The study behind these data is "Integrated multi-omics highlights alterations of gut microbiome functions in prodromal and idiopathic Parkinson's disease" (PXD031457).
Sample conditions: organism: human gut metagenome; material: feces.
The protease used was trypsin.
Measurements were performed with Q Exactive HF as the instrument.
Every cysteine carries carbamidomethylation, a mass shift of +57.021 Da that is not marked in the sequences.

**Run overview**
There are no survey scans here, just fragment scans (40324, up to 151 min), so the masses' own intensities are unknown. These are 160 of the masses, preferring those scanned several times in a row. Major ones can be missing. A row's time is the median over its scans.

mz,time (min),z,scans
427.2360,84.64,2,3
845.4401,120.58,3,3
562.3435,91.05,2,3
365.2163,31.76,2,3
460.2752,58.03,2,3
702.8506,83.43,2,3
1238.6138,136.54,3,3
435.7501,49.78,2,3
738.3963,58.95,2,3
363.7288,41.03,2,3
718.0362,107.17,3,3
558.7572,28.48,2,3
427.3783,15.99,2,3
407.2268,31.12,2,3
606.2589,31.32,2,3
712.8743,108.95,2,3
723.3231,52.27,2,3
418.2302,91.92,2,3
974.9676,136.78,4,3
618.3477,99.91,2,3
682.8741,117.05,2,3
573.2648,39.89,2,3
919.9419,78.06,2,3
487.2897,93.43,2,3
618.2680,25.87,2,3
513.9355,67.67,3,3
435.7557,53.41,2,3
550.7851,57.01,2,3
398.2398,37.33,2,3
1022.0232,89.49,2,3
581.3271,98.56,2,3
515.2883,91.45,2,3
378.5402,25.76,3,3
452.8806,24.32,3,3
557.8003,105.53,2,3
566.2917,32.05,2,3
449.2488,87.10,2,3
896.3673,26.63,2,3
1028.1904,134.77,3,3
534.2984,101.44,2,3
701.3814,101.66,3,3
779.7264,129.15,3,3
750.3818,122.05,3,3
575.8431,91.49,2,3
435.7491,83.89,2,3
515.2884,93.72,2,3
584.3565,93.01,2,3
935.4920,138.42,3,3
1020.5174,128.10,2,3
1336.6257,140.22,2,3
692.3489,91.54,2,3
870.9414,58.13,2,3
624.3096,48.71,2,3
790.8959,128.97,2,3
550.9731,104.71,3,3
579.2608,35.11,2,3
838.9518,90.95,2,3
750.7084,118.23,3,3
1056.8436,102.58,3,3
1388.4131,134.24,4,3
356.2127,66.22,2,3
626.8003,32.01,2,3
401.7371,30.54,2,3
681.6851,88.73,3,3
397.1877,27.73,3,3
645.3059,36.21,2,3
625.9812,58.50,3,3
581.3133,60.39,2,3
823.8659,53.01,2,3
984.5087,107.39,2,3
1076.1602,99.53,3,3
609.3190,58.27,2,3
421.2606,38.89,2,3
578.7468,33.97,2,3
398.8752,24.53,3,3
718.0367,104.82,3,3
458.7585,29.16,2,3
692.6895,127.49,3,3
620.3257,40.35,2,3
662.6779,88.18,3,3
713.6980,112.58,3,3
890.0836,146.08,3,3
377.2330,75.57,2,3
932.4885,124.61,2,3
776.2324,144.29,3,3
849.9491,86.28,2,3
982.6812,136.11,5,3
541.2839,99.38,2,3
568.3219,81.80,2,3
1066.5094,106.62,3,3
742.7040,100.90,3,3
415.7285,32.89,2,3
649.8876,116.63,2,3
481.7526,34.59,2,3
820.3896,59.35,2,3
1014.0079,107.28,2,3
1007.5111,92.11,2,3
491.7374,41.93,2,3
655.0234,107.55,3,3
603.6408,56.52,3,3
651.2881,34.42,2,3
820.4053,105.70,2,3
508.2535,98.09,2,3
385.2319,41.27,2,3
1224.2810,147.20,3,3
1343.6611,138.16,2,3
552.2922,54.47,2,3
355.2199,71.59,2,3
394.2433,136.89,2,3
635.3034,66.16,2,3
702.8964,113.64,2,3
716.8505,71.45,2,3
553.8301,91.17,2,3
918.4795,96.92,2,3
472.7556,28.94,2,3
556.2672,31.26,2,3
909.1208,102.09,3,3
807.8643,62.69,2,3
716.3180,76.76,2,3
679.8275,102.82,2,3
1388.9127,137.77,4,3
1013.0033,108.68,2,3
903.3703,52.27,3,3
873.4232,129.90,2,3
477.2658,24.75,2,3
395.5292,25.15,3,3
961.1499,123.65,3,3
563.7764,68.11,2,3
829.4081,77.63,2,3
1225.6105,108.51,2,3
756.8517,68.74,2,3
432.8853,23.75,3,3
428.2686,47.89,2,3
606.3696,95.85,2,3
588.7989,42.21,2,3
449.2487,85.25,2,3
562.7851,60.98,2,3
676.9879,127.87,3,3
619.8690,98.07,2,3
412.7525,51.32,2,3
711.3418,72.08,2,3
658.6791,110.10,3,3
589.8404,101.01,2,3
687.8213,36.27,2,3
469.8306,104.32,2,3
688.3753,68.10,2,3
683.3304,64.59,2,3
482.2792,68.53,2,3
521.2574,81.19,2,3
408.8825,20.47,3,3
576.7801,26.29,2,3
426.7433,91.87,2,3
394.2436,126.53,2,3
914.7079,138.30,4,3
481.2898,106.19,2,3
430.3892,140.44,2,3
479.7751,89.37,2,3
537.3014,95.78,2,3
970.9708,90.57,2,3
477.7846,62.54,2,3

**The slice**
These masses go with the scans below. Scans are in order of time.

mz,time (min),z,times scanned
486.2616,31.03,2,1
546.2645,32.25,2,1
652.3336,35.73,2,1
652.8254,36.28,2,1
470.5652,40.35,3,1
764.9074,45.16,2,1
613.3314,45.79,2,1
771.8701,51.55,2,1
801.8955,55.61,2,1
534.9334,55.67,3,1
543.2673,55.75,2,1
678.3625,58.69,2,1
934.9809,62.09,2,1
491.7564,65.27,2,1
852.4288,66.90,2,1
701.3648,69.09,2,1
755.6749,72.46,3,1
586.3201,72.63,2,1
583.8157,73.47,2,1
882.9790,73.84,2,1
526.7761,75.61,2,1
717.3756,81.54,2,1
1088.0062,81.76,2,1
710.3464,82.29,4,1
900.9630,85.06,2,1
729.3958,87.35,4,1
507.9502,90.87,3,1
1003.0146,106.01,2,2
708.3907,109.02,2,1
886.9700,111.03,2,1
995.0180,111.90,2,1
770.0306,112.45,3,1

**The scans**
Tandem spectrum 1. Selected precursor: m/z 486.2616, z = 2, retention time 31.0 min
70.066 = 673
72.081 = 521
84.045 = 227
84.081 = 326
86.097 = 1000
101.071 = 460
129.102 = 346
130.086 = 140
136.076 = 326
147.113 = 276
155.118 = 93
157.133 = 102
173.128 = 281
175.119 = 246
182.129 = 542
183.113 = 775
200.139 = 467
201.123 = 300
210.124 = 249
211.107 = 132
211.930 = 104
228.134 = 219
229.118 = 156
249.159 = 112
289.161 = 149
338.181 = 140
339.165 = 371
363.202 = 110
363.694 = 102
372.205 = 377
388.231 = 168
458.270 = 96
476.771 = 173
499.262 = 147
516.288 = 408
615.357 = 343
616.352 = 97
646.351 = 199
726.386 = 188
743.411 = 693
Ranked matches:
1. LDPNNSLAK | 0.90
Ion assignments:
147.113: y1
646.351: y6
743.411: y7
372.205: y7++
229.118: b2
129.102: y1-H2O
130.086: y1-NH3
200.139: y2-H2O
363.202: y7-H2O++
363.694: y7-NH3++
211.107: b2-H2O
201.123: a2
70.066: immonium P
84.081: immonium K-NH3
86.097: immonium L/I

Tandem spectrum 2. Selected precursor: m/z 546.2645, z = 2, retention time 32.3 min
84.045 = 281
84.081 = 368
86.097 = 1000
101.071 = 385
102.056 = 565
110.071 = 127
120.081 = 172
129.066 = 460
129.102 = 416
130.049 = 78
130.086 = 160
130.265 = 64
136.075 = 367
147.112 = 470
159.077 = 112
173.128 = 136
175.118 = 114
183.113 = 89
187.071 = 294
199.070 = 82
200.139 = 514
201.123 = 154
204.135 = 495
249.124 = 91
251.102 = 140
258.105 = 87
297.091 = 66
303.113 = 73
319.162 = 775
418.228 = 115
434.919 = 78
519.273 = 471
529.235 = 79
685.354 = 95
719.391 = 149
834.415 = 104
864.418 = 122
Ranked matches:
1. AGEDSITVDGK | 0.99
Ion assignments:
147.112: y1
204.135: y2
319.162: y3
418.228: y4
519.273: y5
719.391: y7
834.415: y8
129.066: b2
258.105: b3
129.102: y1-H2O
130.086: y1-NH3
101.071: a2
159.077: int GE-CO
173.128: int SI-CO
183.113: int SI-H2O
187.071: int GE
201.123: int SI
84.045: immonium E-H2O
84.081: immonium K-NH3
86.097: immonium L/I
102.056: immonium E

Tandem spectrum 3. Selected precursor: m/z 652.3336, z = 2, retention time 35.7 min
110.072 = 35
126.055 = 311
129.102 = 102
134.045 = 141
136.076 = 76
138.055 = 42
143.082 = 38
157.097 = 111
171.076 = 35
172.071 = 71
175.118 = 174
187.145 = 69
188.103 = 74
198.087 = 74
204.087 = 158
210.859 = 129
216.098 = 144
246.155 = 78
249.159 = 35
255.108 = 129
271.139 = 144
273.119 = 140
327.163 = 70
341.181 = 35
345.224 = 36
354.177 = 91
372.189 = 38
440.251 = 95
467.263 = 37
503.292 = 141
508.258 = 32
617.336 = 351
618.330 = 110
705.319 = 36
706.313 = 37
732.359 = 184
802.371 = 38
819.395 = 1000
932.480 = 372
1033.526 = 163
Ranked matches:
1. VGNTLSDNGTVAR | 0.99
Ion assignments:
175.118: y1
246.155: y2
345.224: y3
503.292: y5
617.336: y6
732.359: y7
819.395: y8
932.480: y9
1033.526: y10
157.097: b2
271.139: b3
372.189: b4
802.371: y8-NH3
508.258: y10-H2O++
354.177: b4-H2O
467.263: b5-H2O
129.102: a2
172.071: int GN
188.103: int NT-CO
198.087: int NT-H2O
216.098: int NT
255.108: int GNT-H2O
273.119: int GNT
618.330: y6 M+1

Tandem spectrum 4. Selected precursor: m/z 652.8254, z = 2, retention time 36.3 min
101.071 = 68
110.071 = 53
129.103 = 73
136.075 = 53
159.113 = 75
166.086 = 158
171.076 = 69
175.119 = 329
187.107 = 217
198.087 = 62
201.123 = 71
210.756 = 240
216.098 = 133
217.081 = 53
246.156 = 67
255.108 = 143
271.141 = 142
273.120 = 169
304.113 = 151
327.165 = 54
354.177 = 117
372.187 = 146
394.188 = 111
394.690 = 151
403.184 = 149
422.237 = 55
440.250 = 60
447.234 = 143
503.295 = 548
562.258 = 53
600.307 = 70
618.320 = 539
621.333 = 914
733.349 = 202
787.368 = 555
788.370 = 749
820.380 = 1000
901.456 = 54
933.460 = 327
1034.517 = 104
Compared with scan 3, the neutral mass is about 0.98 Da heavier. Recurring here: scan 3's b3, b4, y1, y2 and y5. Moved by the same mass: that scan's y6 to 618.320, y7 to 733.349, y8 to 820.380, y9 to 933.460, y10 to 1034.517.
Ranked matches:
1. VGNTLSDN(+0.98)GTVAR | 0.99
Ion assignments:
175.119: y1
246.156: y2
503.295: y5
618.320: y6
733.349: y7
820.380: y8
933.460: y9
1034.517: y10
271.141: b3
372.187: b4
600.307: y6-H2O
354.177: b4-H2O
129.103: a2
198.087: int NT-H2O
201.123: int LS
216.098: int NT
255.108: int GNT-H2O
273.120: int GNT

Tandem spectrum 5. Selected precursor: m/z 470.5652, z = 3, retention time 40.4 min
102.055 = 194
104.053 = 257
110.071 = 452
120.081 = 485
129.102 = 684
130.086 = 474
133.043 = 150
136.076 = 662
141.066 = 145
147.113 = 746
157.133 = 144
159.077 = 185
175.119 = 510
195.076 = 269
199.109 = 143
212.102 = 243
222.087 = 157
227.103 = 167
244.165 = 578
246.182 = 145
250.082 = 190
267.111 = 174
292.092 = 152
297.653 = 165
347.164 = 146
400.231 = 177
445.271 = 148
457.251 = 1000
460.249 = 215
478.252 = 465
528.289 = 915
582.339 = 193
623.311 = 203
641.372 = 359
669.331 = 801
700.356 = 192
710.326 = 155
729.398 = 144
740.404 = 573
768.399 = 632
Ranked matches:
1. NPNEPEFHQAVK | 0.99
Ion assignments:
147.113: y1
246.182: y2
445.271: y4
582.339: y5
729.398: y6
478.252: y8++
212.102: b2
129.102: y1-H2O
130.086: y1-NH3
195.076: b2-NH3
710.326: int PEFHQA
102.055: immonium E
110.071: immonium H
120.081: immonium F

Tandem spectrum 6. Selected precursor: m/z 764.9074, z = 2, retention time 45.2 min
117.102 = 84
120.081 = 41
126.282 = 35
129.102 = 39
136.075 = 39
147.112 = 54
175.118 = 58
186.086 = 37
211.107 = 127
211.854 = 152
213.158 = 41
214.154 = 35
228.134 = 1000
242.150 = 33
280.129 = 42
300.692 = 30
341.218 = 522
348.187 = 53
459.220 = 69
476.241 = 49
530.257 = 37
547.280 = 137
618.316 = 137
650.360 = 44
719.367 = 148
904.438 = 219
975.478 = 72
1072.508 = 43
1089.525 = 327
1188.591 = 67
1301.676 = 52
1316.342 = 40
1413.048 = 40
Ranked matches:
1. VQLVNAGQTAAQNSK | 0.99
Ion assignments:
147.112: y1
348.187: y3
476.241: y4
547.280: y5
618.316: y6
719.367: y7
904.438: y9
975.478: y10
1089.525: y11
1188.591: y12
1301.676: y13
228.134: b2
341.218: b3
129.102: y1-H2O
459.220: y4-NH3
530.257: y5-NH3
1072.508: y11-NH3
211.107: b2-NH3
186.086: int NA
213.158: int LV
214.154: int QL-CO
242.150: int QL

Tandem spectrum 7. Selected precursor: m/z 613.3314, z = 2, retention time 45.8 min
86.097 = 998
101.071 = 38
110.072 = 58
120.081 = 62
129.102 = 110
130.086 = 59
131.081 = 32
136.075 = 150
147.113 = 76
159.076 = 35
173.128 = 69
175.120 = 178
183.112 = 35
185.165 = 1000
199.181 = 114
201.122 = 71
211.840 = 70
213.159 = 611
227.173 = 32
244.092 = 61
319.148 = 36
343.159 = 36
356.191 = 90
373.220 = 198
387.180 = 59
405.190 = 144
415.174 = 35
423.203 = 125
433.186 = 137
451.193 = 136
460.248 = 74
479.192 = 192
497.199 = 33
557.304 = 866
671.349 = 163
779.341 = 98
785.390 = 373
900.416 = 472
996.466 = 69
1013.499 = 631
Ranked matches:
1. VLLDNNPSPTR | 0.99
Ion assignments:
175.120: y1
373.220: y3
460.248: y4
557.304: y5
671.349: y6
785.390: y7
900.416: y8
1013.499: y9
213.159: b2
356.191: y3-NH3
996.466: y9-NH3
185.165: a2
199.181: int LL-CO
227.173: int LL
343.159: int LDN
86.097: immonium L/I

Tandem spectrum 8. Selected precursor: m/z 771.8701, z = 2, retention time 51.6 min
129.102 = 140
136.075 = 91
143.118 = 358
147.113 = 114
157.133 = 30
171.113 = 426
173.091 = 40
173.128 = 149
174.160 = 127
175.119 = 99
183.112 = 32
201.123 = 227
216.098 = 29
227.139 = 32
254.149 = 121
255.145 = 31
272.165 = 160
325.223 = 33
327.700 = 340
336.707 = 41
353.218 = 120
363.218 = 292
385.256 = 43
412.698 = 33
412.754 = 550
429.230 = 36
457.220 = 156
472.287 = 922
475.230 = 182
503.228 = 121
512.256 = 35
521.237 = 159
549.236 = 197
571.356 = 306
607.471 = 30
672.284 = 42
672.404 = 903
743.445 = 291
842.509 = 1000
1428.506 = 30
Ranked matches: no peptide assigned

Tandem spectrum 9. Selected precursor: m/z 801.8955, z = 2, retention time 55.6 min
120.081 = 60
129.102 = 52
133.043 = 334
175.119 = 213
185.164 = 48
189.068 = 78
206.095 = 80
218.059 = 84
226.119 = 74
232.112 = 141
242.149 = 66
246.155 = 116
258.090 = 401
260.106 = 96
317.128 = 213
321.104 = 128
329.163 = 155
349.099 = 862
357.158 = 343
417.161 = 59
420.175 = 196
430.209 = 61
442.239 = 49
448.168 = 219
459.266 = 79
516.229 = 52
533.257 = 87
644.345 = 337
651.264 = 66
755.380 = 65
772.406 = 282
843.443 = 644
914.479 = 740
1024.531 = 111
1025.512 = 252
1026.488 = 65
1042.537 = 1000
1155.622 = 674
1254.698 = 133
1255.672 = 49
Ranked matches:
1. MGCVIQAAQGQNVAR | 0.99
Ion assignments:
175.119: y1
246.155: y2
459.266: y4
644.345: y6
772.406: y7
843.443: y8
914.479: y9
1042.537: y10
1155.622: y11
1254.698: y12
189.068: b2
349.099: b3
448.168: b4
442.239: y4-NH3
755.380: y7-NH3
1025.512: y10-NH3
321.104: a3
420.175: a4
218.059: int GC
232.112: int CV-CO
242.149: int IQ
260.106: int CV
317.128: int GCV
430.209: int GCVI
133.043: immonium C(cam)

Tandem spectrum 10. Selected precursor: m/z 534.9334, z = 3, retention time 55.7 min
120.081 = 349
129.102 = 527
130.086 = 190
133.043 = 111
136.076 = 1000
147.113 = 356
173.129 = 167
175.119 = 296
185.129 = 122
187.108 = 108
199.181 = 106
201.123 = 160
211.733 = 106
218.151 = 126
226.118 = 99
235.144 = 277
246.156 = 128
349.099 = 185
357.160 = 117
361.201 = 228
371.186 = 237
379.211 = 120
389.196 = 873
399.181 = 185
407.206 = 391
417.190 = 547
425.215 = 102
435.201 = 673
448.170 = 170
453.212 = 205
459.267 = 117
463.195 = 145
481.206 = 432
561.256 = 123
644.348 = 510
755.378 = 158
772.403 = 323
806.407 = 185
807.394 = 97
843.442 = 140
Same neutral mass as scan 9, at another charge and at about the same time. The peaks in common include that scan's b3, b4, y1, y2, y4, y6, y7 and y8.
Ranked matches:
1. MGCVIQAAQGQNVAR | 0.99
Ion assignments:
175.119: y1
246.156: y2
459.267: y4
644.348: y6
772.403: y7
843.442: y8
349.099: b3
448.170: b4
561.256: b5
755.378: y7-NH3
133.043: immonium C(cam)

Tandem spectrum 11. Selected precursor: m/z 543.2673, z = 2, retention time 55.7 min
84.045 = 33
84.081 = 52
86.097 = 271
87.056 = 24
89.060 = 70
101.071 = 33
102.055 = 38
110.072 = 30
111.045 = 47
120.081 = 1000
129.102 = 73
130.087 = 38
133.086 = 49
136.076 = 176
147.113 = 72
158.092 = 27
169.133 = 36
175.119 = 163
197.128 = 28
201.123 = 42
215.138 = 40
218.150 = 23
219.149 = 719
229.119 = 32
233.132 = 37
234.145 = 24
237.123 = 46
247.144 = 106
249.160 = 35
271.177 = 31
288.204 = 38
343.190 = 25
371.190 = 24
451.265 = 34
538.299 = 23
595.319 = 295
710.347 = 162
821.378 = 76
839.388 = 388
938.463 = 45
Ranked matches:
1. FVEDGSYLR | 0.50
2. FVEDGSYIR | 0.50
The sequence fits with Ile and with Leu.
Ion assignments (best match):
175.119: y1
288.204: y2
451.265: y3
538.299: y4
595.319: y5
710.347: y6
839.388: y7
938.463: y8
247.144: b2
158.092: y1-NH3
271.177: y2-NH3
821.378: y7-H2O
219.149: a2
201.123: int VE-CO
229.119: int VE
84.045: immonium E-H2O
86.097: immonium L/I
102.055: immonium E
120.081: immonium F
136.076: immonium Y

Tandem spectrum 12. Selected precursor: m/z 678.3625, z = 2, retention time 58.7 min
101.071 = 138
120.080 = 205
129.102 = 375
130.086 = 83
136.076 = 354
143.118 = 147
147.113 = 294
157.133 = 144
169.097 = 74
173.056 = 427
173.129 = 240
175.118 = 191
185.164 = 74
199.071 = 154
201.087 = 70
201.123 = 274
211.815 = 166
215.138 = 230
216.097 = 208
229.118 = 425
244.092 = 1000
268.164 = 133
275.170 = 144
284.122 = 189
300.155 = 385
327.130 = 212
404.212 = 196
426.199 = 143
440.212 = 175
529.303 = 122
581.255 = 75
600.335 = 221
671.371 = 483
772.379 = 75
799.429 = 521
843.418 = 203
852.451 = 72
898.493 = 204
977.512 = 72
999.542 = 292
Ranked matches:
1. DGAITVGAPAVEGAK | 0.99
Ion assignments:
147.113: y1
275.170: y3
404.212: y4
671.371: y7
799.429: y9
898.493: y10
999.542: y11
173.056: b2
244.092: b3
129.102: y1-H2O
130.086: y1-NH3
201.123: y2-NH3
440.212: b5-H2O
216.097: a3
169.097: int AP
215.138: int IT
229.118: int VE
268.164: int PAV
300.155: int AVE

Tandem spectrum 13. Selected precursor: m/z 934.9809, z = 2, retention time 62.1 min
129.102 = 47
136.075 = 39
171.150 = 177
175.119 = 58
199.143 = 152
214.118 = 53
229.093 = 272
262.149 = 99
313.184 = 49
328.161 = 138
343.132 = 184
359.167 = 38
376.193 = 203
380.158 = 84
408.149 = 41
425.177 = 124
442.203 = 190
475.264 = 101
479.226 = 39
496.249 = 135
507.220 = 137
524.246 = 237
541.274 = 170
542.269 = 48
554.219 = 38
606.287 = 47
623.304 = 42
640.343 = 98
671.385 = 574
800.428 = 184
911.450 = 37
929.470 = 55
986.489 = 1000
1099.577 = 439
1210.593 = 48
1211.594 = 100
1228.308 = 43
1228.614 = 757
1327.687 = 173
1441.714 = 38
Ranked matches:
1. VVNNNVEIGEEPVVNSR picked at isotope +1 | 0.99
Ion assignments:
175.119: y1
262.149: y2
376.193: y3
475.264: y4
671.385: y6
800.428: y7
929.470: y8
986.489: y9
1099.577: y10
1228.614: y11
1327.687: y12
1441.714: y13
199.143: b2
313.184: b3
541.274: b5
640.343: b6
359.167: y3-NH3
911.450: y8-H2O
1210.593: y11-H2O
1211.594: y11-NH3
524.246: b5-NH3
171.150: a2
214.118: int VN
229.093: int NN
328.161: int VNN
343.132: int NNN
442.203: int VNNN
542.269: b5 M+1

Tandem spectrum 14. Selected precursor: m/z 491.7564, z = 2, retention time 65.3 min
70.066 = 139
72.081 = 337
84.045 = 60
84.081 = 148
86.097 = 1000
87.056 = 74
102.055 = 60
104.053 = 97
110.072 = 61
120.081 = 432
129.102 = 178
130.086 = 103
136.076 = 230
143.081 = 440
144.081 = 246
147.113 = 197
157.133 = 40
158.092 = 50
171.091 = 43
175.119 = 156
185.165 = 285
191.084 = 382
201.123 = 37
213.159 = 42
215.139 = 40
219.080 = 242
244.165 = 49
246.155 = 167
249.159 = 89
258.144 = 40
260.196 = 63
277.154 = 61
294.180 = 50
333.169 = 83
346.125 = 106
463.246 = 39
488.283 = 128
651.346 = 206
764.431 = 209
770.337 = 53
Ranked matches:
1. SMLYLEAR | 0.90
Ion assignments:
175.119: y1
246.155: y2
488.283: y4
651.346: y5
764.431: y6
219.080: b2
158.092: y1-NH3
191.084: a2
249.159: int LY-CO
277.154: int LY
84.045: immonium E-H2O
86.097: immonium L/I
102.055: immonium E
104.053: immonium M
136.076: immonium Y

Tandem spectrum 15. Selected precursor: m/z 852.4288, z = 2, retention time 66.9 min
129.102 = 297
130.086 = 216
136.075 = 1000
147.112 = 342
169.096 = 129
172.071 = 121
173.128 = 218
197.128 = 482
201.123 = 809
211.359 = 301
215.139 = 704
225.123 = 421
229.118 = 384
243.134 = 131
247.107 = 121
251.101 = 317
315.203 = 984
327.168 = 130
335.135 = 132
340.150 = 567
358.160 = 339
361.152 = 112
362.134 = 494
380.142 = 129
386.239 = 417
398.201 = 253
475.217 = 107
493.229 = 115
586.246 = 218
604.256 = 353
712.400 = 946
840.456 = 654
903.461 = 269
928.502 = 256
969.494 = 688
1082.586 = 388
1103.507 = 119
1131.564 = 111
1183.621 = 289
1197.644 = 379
Ranked matches:
1. EIDYTIEGAPTGAAPAK | 0.99
Ion assignments:
147.112: y1
315.203: y3
386.239: y4
712.400: y8
840.456: y10
969.494: y11
1082.586: y12
1183.621: y13
243.134: b2
358.160: b3
129.102: y1-H2O
130.086: y1-NH3
201.123: y2-NH3
225.123: b2-H2O
340.150: b3-H2O
604.256: b5-H2O
215.139: a2
169.096: int AP
229.118: int ID
327.168: int GAPT
362.134: int DYT-H2O
380.142: int DYT
398.201: int PTGAA
493.229: int IDYT
136.075: immonium Y

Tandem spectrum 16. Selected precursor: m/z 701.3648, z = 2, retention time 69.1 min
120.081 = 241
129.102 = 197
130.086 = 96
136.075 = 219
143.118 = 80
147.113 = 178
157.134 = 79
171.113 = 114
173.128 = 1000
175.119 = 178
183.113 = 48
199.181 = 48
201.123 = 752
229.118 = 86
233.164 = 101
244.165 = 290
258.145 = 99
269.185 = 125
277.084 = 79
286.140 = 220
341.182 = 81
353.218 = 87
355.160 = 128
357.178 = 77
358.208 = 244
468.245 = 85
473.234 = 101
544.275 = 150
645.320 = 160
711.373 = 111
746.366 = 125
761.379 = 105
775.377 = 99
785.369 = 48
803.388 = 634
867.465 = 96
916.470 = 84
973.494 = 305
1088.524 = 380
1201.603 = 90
Ranked matches:
1. SLIDGLGATSENPK | 0.98
Ion assignments:
147.113: y1
244.165: y2
358.208: y3
746.366: y7
803.388: y8
916.470: y9
973.494: y10
1088.524: y11
1201.603: y12
201.123: b2
129.102: y1-H2O
130.086: y1-NH3
341.182: y3-NH3
183.113: b2-H2O
468.245: b5-H2O
173.128: a2
143.118: int GL-CO
171.113: int GL
229.118: int ID
286.140: int IDG

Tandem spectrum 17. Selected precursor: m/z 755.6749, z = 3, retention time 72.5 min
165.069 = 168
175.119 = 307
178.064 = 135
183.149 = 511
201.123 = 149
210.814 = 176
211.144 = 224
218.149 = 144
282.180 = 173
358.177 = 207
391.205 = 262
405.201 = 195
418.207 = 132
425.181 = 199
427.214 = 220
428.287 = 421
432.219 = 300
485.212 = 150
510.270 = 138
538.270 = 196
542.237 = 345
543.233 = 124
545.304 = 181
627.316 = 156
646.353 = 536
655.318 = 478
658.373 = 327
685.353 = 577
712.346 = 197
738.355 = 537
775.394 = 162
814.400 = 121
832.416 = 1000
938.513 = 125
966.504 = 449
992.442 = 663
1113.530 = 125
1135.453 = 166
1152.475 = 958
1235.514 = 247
Ranked matches:
1. AFEHGITPIM(+15.99)CCGETLT(+27.99)QR | 0.85
2. other | 0.15
Ion assignments:
175.119: y1
432.219: y3
545.304: y4
646.353: y5
775.394: y6
832.416: y7
992.442: y8
1152.475: y9
485.212: b4
542.237: b5
655.318: b6
427.214: b8++
966.504: b9
1113.530: b10
814.400: y7-H2O
1135.453: y9-NH3
1235.514: y10-CH4SO
738.355: b7-H2O
418.207: b8-H2O++
627.316: a6
938.513: a9
183.149: int PI-CO
211.144: int PI
358.177: int PIM(+15.99)
543.233: b5 M+1

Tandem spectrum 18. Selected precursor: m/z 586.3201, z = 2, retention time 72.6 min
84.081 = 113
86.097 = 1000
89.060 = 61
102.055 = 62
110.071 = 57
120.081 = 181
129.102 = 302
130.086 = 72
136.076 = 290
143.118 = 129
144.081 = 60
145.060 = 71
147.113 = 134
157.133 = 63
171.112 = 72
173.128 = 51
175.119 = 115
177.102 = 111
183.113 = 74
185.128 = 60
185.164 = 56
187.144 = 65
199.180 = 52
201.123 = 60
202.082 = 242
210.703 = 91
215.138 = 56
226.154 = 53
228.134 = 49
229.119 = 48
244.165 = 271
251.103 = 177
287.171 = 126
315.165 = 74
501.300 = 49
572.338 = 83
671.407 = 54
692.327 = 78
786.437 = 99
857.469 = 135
Ranked matches:
1. TGGLGDVAGSLPK | 0.98
Ion assignments:
147.113: y1
244.165: y2
501.300: y5
572.338: y6
671.407: y7
786.437: y8
129.102: y1-H2O
130.086: y1-NH3
226.154: y2-H2O
228.134: int GGL
315.165: int VAGS
84.081: immonium K-NH3
86.097: immonium L/I

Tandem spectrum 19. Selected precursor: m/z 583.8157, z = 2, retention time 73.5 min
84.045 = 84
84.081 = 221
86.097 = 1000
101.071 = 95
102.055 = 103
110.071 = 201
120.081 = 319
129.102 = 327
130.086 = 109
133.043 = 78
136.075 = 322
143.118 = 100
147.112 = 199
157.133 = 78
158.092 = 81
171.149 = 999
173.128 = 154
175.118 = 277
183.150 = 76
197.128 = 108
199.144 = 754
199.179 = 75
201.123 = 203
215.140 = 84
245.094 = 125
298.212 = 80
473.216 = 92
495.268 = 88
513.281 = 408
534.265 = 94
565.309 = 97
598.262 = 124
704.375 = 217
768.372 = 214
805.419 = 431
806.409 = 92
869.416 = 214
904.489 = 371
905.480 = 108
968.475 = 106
Ranked matches:
1. VVVTGIEM(+15.99)FR | 0.99
Ion assignments:
175.118: y1
598.262: y4
768.372: y6
869.416: y7
968.475: y8
199.144: b2
298.212: b3
158.092: y1-NH3
534.265: y4-CH4SO
704.375: y6-CH4SO
805.419: y7-CH4SO
904.489: y8-CH4SO
171.149: a2
173.128: int VT-CO
201.123: int VT
84.045: immonium E-H2O
86.097: immonium L/I
102.055: immonium E
120.081: immonium F
806.409: y7-CH4SO M+1
905.480: y8-CH4SO M+1

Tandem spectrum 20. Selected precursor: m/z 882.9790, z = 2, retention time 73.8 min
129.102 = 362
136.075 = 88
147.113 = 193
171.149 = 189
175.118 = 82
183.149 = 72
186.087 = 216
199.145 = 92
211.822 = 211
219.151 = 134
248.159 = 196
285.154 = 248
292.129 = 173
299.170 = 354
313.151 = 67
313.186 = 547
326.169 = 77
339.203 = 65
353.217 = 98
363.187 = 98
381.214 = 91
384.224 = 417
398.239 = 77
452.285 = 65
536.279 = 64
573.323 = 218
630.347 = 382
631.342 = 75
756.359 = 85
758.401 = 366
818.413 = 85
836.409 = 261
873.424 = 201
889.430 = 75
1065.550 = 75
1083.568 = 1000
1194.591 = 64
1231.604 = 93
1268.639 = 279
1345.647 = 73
Ranked matches:
1. VVNALGQPIDGAGPIDTK | 0.99
Ion assignments:
147.113: y1
248.159: y2
363.187: y3
573.323: y5
630.347: y6
758.401: y8
873.424: y9
1083.568: y11
1268.639: y13
199.145: b2
313.186: b3
384.224: b4
129.102: y1-H2O
1065.550: y11-H2O
1194.591: y12-NH3
171.149: a2
186.087: int NA
285.154: int VNA
299.170: int NAL
326.169: int PID
339.203: int QPI
398.239: int VNAL
631.342: y6 M+1

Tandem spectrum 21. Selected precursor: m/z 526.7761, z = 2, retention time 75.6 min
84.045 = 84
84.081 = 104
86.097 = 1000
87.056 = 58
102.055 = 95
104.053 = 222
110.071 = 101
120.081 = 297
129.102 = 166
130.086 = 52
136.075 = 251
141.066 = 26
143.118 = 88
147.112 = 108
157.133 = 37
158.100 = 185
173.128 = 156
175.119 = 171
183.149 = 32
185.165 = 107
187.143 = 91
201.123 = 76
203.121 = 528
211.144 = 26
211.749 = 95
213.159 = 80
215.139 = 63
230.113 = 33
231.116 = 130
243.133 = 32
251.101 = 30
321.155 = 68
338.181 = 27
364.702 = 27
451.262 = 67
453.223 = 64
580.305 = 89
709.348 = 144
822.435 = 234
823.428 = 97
Ranked matches:
1. MVLEEIYR | 0.99
Ion assignments:
175.119: y1
338.181: y2
451.262: y3
580.305: y4
709.348: y5
822.435: y6
231.116: b2
321.155: y2-NH3
203.121: a2
185.165: int VL-CO
213.159: int VL
215.139: int LE-CO
243.133: int LE
84.045: immonium E-H2O
86.097: immonium L/I
102.055: immonium E
104.053: immonium M
136.075: immonium Y
823.428: y6 M+1

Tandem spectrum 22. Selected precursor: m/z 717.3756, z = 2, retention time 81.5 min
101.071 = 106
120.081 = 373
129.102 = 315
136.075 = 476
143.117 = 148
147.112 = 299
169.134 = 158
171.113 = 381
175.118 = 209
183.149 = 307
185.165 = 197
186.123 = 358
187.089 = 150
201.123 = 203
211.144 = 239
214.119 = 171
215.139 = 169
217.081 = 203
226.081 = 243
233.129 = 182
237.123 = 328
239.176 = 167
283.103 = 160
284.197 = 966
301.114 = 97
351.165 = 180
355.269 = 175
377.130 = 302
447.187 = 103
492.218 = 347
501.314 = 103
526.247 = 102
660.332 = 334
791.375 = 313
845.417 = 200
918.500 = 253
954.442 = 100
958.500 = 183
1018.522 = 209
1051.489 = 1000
Ranked matches:
1. LGLVPYGEICGQK | 0.99
Ion assignments:
147.112: y1
492.218: y4
791.375: y7
954.442: y8
1051.489: y9
526.247: y9++
171.113: b2
284.197: b3
129.102: y1-H2O
143.117: a2
447.187: int PYGE
101.071: immonium Q
136.075: immonium Y

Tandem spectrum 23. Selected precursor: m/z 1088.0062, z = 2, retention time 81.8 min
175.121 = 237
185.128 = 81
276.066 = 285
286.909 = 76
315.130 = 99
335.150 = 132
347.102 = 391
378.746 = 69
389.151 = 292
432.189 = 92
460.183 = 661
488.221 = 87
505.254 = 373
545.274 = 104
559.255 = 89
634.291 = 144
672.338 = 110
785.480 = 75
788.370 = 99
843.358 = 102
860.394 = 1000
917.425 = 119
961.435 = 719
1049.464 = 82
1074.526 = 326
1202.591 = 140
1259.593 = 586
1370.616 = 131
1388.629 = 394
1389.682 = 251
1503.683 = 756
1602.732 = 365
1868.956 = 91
Ranked matches:
1. IACDLVDEGQITPEEAVCR | 0.99
Ion assignments:
175.121: y1
335.150: y2
505.254: y4
634.291: y5
860.394: y7
961.435: y8
1074.526: y9
1202.591: y10
1259.593: y11
1388.629: y12
1503.683: y13
1602.732: y14
185.128: b2
460.183: b4
672.338: b6
488.221: y4-NH3
843.358: y7-NH3
1370.616: y12-H2O
432.189: a4
276.066: int CD
315.130: int EGQ
347.102: int ACD
389.151: int CDL

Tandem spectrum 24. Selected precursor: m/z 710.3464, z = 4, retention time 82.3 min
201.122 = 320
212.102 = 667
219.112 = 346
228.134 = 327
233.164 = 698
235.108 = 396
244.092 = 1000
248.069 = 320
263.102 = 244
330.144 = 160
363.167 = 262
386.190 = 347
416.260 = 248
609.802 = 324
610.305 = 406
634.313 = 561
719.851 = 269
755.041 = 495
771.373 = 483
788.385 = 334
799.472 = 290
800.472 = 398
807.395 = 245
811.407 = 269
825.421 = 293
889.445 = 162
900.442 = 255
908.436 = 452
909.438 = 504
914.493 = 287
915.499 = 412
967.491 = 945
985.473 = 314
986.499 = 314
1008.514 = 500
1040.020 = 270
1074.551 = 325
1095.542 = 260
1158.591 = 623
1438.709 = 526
Ranked matches:
1. GADFANPSYVQIHPTCIPVHGTNQSK | 0.90
Ion assignments:
634.313: y6
771.373: y7
386.190: y7++
967.491: y9
1438.709: y13
719.851: y13++
788.385: y14++
1040.020: y18++
755.041: y20+++
244.092: b3
900.442: y16-NH3++
330.144: int NQS

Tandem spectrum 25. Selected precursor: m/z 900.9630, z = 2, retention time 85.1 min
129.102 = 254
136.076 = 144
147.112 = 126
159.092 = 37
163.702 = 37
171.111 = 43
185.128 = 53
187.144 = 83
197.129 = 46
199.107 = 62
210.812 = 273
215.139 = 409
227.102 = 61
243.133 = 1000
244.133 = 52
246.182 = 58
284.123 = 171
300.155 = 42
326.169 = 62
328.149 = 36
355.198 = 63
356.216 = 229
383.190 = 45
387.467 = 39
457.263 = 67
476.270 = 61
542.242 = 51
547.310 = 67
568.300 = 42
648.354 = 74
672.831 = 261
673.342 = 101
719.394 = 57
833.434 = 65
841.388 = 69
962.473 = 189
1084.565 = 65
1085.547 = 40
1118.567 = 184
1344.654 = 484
Ranked matches:
1. IELTPEGVENATATEVK | 0.99
Ion assignments:
147.112: y1
246.182: y2
476.270: y4
547.310: y5
648.354: y6
719.394: y7
833.434: y8
962.473: y9
1118.567: y11
1344.654: y13
672.831: y13++
243.133: b2
356.216: b3
457.263: b4
129.102: y1-H2O
215.139: a2
171.111: int TP-CO
199.107: int TP
227.102: int PE
244.133: int ATA
284.123: int PEG
328.149: int TPE
383.190: int PEGV
673.342: y13++ M+1

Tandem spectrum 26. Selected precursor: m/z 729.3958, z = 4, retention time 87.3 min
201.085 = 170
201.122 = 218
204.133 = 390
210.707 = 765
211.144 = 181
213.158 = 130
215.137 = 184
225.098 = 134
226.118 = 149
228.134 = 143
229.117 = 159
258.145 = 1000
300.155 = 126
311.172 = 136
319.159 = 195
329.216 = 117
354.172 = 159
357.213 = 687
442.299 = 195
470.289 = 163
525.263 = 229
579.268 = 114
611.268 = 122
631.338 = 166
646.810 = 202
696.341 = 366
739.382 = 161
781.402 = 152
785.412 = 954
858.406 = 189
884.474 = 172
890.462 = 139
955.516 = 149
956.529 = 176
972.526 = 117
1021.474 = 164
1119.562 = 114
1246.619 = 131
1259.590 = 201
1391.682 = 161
Ranked matches:
1. SGIVLPGQAQEKPQQAEVVAVGPGGVVDGK | 0.90
Ion assignments:
204.133: y2
319.159: y3
631.338: y7
785.412: y9
884.474: y10
955.516: y11
258.145: b3
357.213: b4
470.289: b5
781.402: b15++
329.216: a4
442.299: a5
201.085: int AE
201.122: int EV-CO
211.144: int LP
213.158: int IV
226.118: int PQ
228.134: int AVG
229.117: int EV
300.155: int AEV
311.172: int VGPG
354.172: int PQQ
525.263: int PGGVVD
611.268: int PGQAQE
956.529: y11 M+1

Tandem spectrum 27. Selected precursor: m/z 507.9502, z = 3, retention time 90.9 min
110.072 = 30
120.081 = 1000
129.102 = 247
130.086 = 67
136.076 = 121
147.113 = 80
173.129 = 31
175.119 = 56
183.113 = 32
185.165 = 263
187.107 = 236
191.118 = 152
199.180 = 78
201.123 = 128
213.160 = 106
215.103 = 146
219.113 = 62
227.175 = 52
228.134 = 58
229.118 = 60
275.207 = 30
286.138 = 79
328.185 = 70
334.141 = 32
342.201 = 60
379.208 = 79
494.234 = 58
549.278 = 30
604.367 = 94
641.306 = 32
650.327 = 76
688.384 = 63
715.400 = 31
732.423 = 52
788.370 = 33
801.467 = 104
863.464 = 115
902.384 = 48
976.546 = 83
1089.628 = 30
Ranked matches:
1. FADVLLMQSELKK | 0.99
Ion assignments:
147.113: y1
275.207: y2
604.367: y5
732.423: y6
863.464: y7
976.546: y8
1089.628: y9
219.113: b2
334.141: b3
129.102: y1-H2O
130.086: y1-NH3
715.400: y6-NH3
191.118: a2
185.165: int VL-CO
187.107: int DV-CO
199.180: int LL-CO
213.160: int VL
215.103: int DV
227.175: int LL
286.138: int ADV
328.185: int DVL
120.081: immonium F

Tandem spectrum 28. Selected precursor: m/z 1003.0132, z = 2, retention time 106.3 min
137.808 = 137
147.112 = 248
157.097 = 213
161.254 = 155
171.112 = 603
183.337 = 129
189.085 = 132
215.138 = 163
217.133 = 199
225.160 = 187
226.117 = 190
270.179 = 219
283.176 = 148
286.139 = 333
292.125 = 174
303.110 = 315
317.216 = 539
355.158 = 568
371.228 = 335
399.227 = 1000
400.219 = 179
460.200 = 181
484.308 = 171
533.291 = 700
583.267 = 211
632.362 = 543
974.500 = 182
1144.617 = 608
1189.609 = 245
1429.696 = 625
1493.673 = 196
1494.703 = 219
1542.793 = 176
Ranked matches:
1. IGVEISDM(+15.99)GLENVVSEGIK | 0.99
Ion assignments:
147.112: y1
317.216: y3
533.291: y5
632.362: y6
974.500: y9
1144.617: y11
171.112: b2
270.179: b3
399.227: b4
1429.696: y14-CH4SO
1542.793: y15-CH4SO
371.228: a4
157.097: int GV
286.139: int GVE
400.219: int NVVS

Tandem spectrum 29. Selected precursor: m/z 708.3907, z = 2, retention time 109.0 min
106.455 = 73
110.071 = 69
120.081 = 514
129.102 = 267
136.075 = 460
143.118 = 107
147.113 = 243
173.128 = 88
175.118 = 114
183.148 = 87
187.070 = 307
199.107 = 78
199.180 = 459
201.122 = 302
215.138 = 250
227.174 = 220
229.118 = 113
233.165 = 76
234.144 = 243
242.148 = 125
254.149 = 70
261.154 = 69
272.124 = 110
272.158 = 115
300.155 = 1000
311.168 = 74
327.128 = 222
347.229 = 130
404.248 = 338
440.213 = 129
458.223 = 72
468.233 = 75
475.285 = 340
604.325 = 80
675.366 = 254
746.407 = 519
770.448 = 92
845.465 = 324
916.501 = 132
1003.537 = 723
Ranked matches:
1. ADLISAVAAEAGLSK | 0.99
Ion assignments:
147.113: y1
234.144: y2
347.229: y3
404.248: y4
475.285: y5
604.325: y6
675.366: y7
746.407: y8
845.465: y9
916.501: y10
1003.537: y11
187.070: b2
300.155: b3
129.102: y1-H2O
272.158: a3
173.128: int IS-CO
199.180: int LI-CO
201.122: int IS
227.174: int LI
229.118: int DL
242.148: int AVA
272.124: int AAE

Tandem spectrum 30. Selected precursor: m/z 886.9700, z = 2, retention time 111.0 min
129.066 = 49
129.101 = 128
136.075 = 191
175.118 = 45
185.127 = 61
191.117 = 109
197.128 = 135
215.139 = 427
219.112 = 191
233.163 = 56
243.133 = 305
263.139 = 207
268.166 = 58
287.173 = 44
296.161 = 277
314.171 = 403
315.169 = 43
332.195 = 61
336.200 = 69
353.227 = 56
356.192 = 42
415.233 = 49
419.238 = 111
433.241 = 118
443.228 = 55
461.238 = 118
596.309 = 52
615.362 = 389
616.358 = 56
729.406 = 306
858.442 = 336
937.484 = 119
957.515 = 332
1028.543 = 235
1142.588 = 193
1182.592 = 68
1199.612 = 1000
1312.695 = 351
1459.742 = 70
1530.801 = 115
Ranked matches:
1. EIAFLGNAVENPVRPF | 0.99
Ion assignments:
263.139: y2
419.238: y3
615.362: y5
729.406: y6
858.442: y7
957.515: y8
1028.543: y9
1142.588: y10
1199.612: y11
1312.695: y12
1459.742: y13
1530.801: y14
243.133: b2
314.171: b3
461.238: b4
1182.592: y11-NH3
296.161: b3-H2O
443.228: b4-H2O
215.139: a2
433.241: a4
185.127: int IA
191.117: int AF-CO
197.128: int PV
219.112: int AF
332.195: int IAF
353.227: int PVR
356.192: int LGNA
315.169: b3 M+1
616.358: y5 M+1

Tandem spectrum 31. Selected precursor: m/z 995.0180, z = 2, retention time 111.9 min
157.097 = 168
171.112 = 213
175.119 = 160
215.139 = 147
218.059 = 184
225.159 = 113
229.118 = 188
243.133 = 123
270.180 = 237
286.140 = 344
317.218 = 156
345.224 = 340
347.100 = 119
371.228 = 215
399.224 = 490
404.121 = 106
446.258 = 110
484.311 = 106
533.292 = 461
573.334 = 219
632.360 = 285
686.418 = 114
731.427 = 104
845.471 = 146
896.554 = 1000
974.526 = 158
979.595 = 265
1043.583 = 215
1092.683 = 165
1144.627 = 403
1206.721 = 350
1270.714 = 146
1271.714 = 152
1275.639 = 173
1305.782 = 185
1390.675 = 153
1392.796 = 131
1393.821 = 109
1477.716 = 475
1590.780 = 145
Against scan 28, the neutral mass is about 15.99 Da lighter. The peaks in common include scan 28's b2, b3, b4, y3, y5, y6 and y11.
Ranked matches:
1. IGVEISDMGLENVVSEGIK | 0.99
Ion assignments:
317.218: y3
446.258: y4
533.292: y5
632.360: y6
731.427: y7
845.471: y8
974.526: y9
1144.627: y11
1275.639: y12
1390.675: y13
1477.716: y14
1590.780: y15
171.112: b2
270.180: b3
399.224: b4
371.228: a4
157.097: int GV
215.139: int EI-CO
229.118: int VE
243.133: int EI
286.140: int GVE

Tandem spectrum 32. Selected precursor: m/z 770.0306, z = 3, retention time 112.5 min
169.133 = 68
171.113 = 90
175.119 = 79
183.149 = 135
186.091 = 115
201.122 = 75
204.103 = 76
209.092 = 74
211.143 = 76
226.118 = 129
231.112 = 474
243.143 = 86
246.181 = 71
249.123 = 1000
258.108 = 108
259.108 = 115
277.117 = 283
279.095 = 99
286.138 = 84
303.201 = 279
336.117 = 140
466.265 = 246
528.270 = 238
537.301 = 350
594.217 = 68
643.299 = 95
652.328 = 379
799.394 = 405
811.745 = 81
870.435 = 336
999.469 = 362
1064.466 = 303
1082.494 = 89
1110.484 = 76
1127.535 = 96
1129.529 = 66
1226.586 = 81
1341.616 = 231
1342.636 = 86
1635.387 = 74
Ranked matches:
1. EFYDGLNKDVQEAFDAYGVK | 0.99
Ion assignments:
246.181: y2
303.201: y3
466.265: y4
537.301: y5
652.328: y6
799.394: y7
870.435: y8
999.469: y9
1127.535: y10
1226.586: y11
1341.616: y12
277.117: b2
259.108: b2-H2O
594.217: b5-H2O
1064.466: b9-H2O
249.123: a2
171.113: int GL
243.143: int NK
258.108: int QE
279.095: int YD
286.138: int DGL
336.117: int YDG
1342.636: y12 M+1

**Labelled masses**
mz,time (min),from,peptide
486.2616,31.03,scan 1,LDPNNSLAK
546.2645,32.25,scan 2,AGEDSITVDGK
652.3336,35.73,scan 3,VGNTLSDNGTVAR
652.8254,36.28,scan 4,VGNTLSDN(+0.98)GTVAR
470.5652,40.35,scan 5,NPNEPEFHQAVK
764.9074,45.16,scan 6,VQLVNAGQTAAQNSK
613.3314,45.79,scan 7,VLLDNNPSPTR
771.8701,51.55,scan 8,not assigned
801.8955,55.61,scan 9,MGCVIQAAQGQNVAR
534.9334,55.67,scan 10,MGCVIQAAQGQNVAR
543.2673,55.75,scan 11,FVEDGSYLR (I or L uncertain)
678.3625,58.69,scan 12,DGAITVGAPAVEGAK
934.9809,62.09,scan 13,VVNNNVEIGEEPVVNSR picked at isotope +1
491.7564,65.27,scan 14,SMLYLEAR
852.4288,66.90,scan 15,EIDYTIEGAPTGAAPAK
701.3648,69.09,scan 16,SLIDGLGATSENPK
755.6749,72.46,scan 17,AFEHGITPIM(+15.99)CCGETLT(+27.99)QR
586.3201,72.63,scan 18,TGGLGDVAGSLPK
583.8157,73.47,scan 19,VVVTGIEM(+15.99)FR
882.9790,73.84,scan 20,VVNALGQPIDGAGPIDTK
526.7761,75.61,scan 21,MVLEEIYR
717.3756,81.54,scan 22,LGLVPYGEICGQK
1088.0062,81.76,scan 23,IACDLVDEGQITPEEAVCR
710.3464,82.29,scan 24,GADFANPSYVQIHPTCIPVHGTNQSK
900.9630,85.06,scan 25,IELTPEGVENATATEVK
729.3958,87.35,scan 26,SGIVLPGQAQEKPQQAEVVAVGPGGVVDGK
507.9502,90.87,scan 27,FADVLLMQSELKK
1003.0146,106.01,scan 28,IGVEISDM(+15.99)GLENVVSEGIK
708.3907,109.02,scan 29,ADLISAVAAEAGLSK
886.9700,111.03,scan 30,EIAFLGNAVENPVRPF
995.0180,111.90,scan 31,IGVEISDMGLENVVSEGIK
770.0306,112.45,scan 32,EFYDGLNKDVQEAFDAYGVK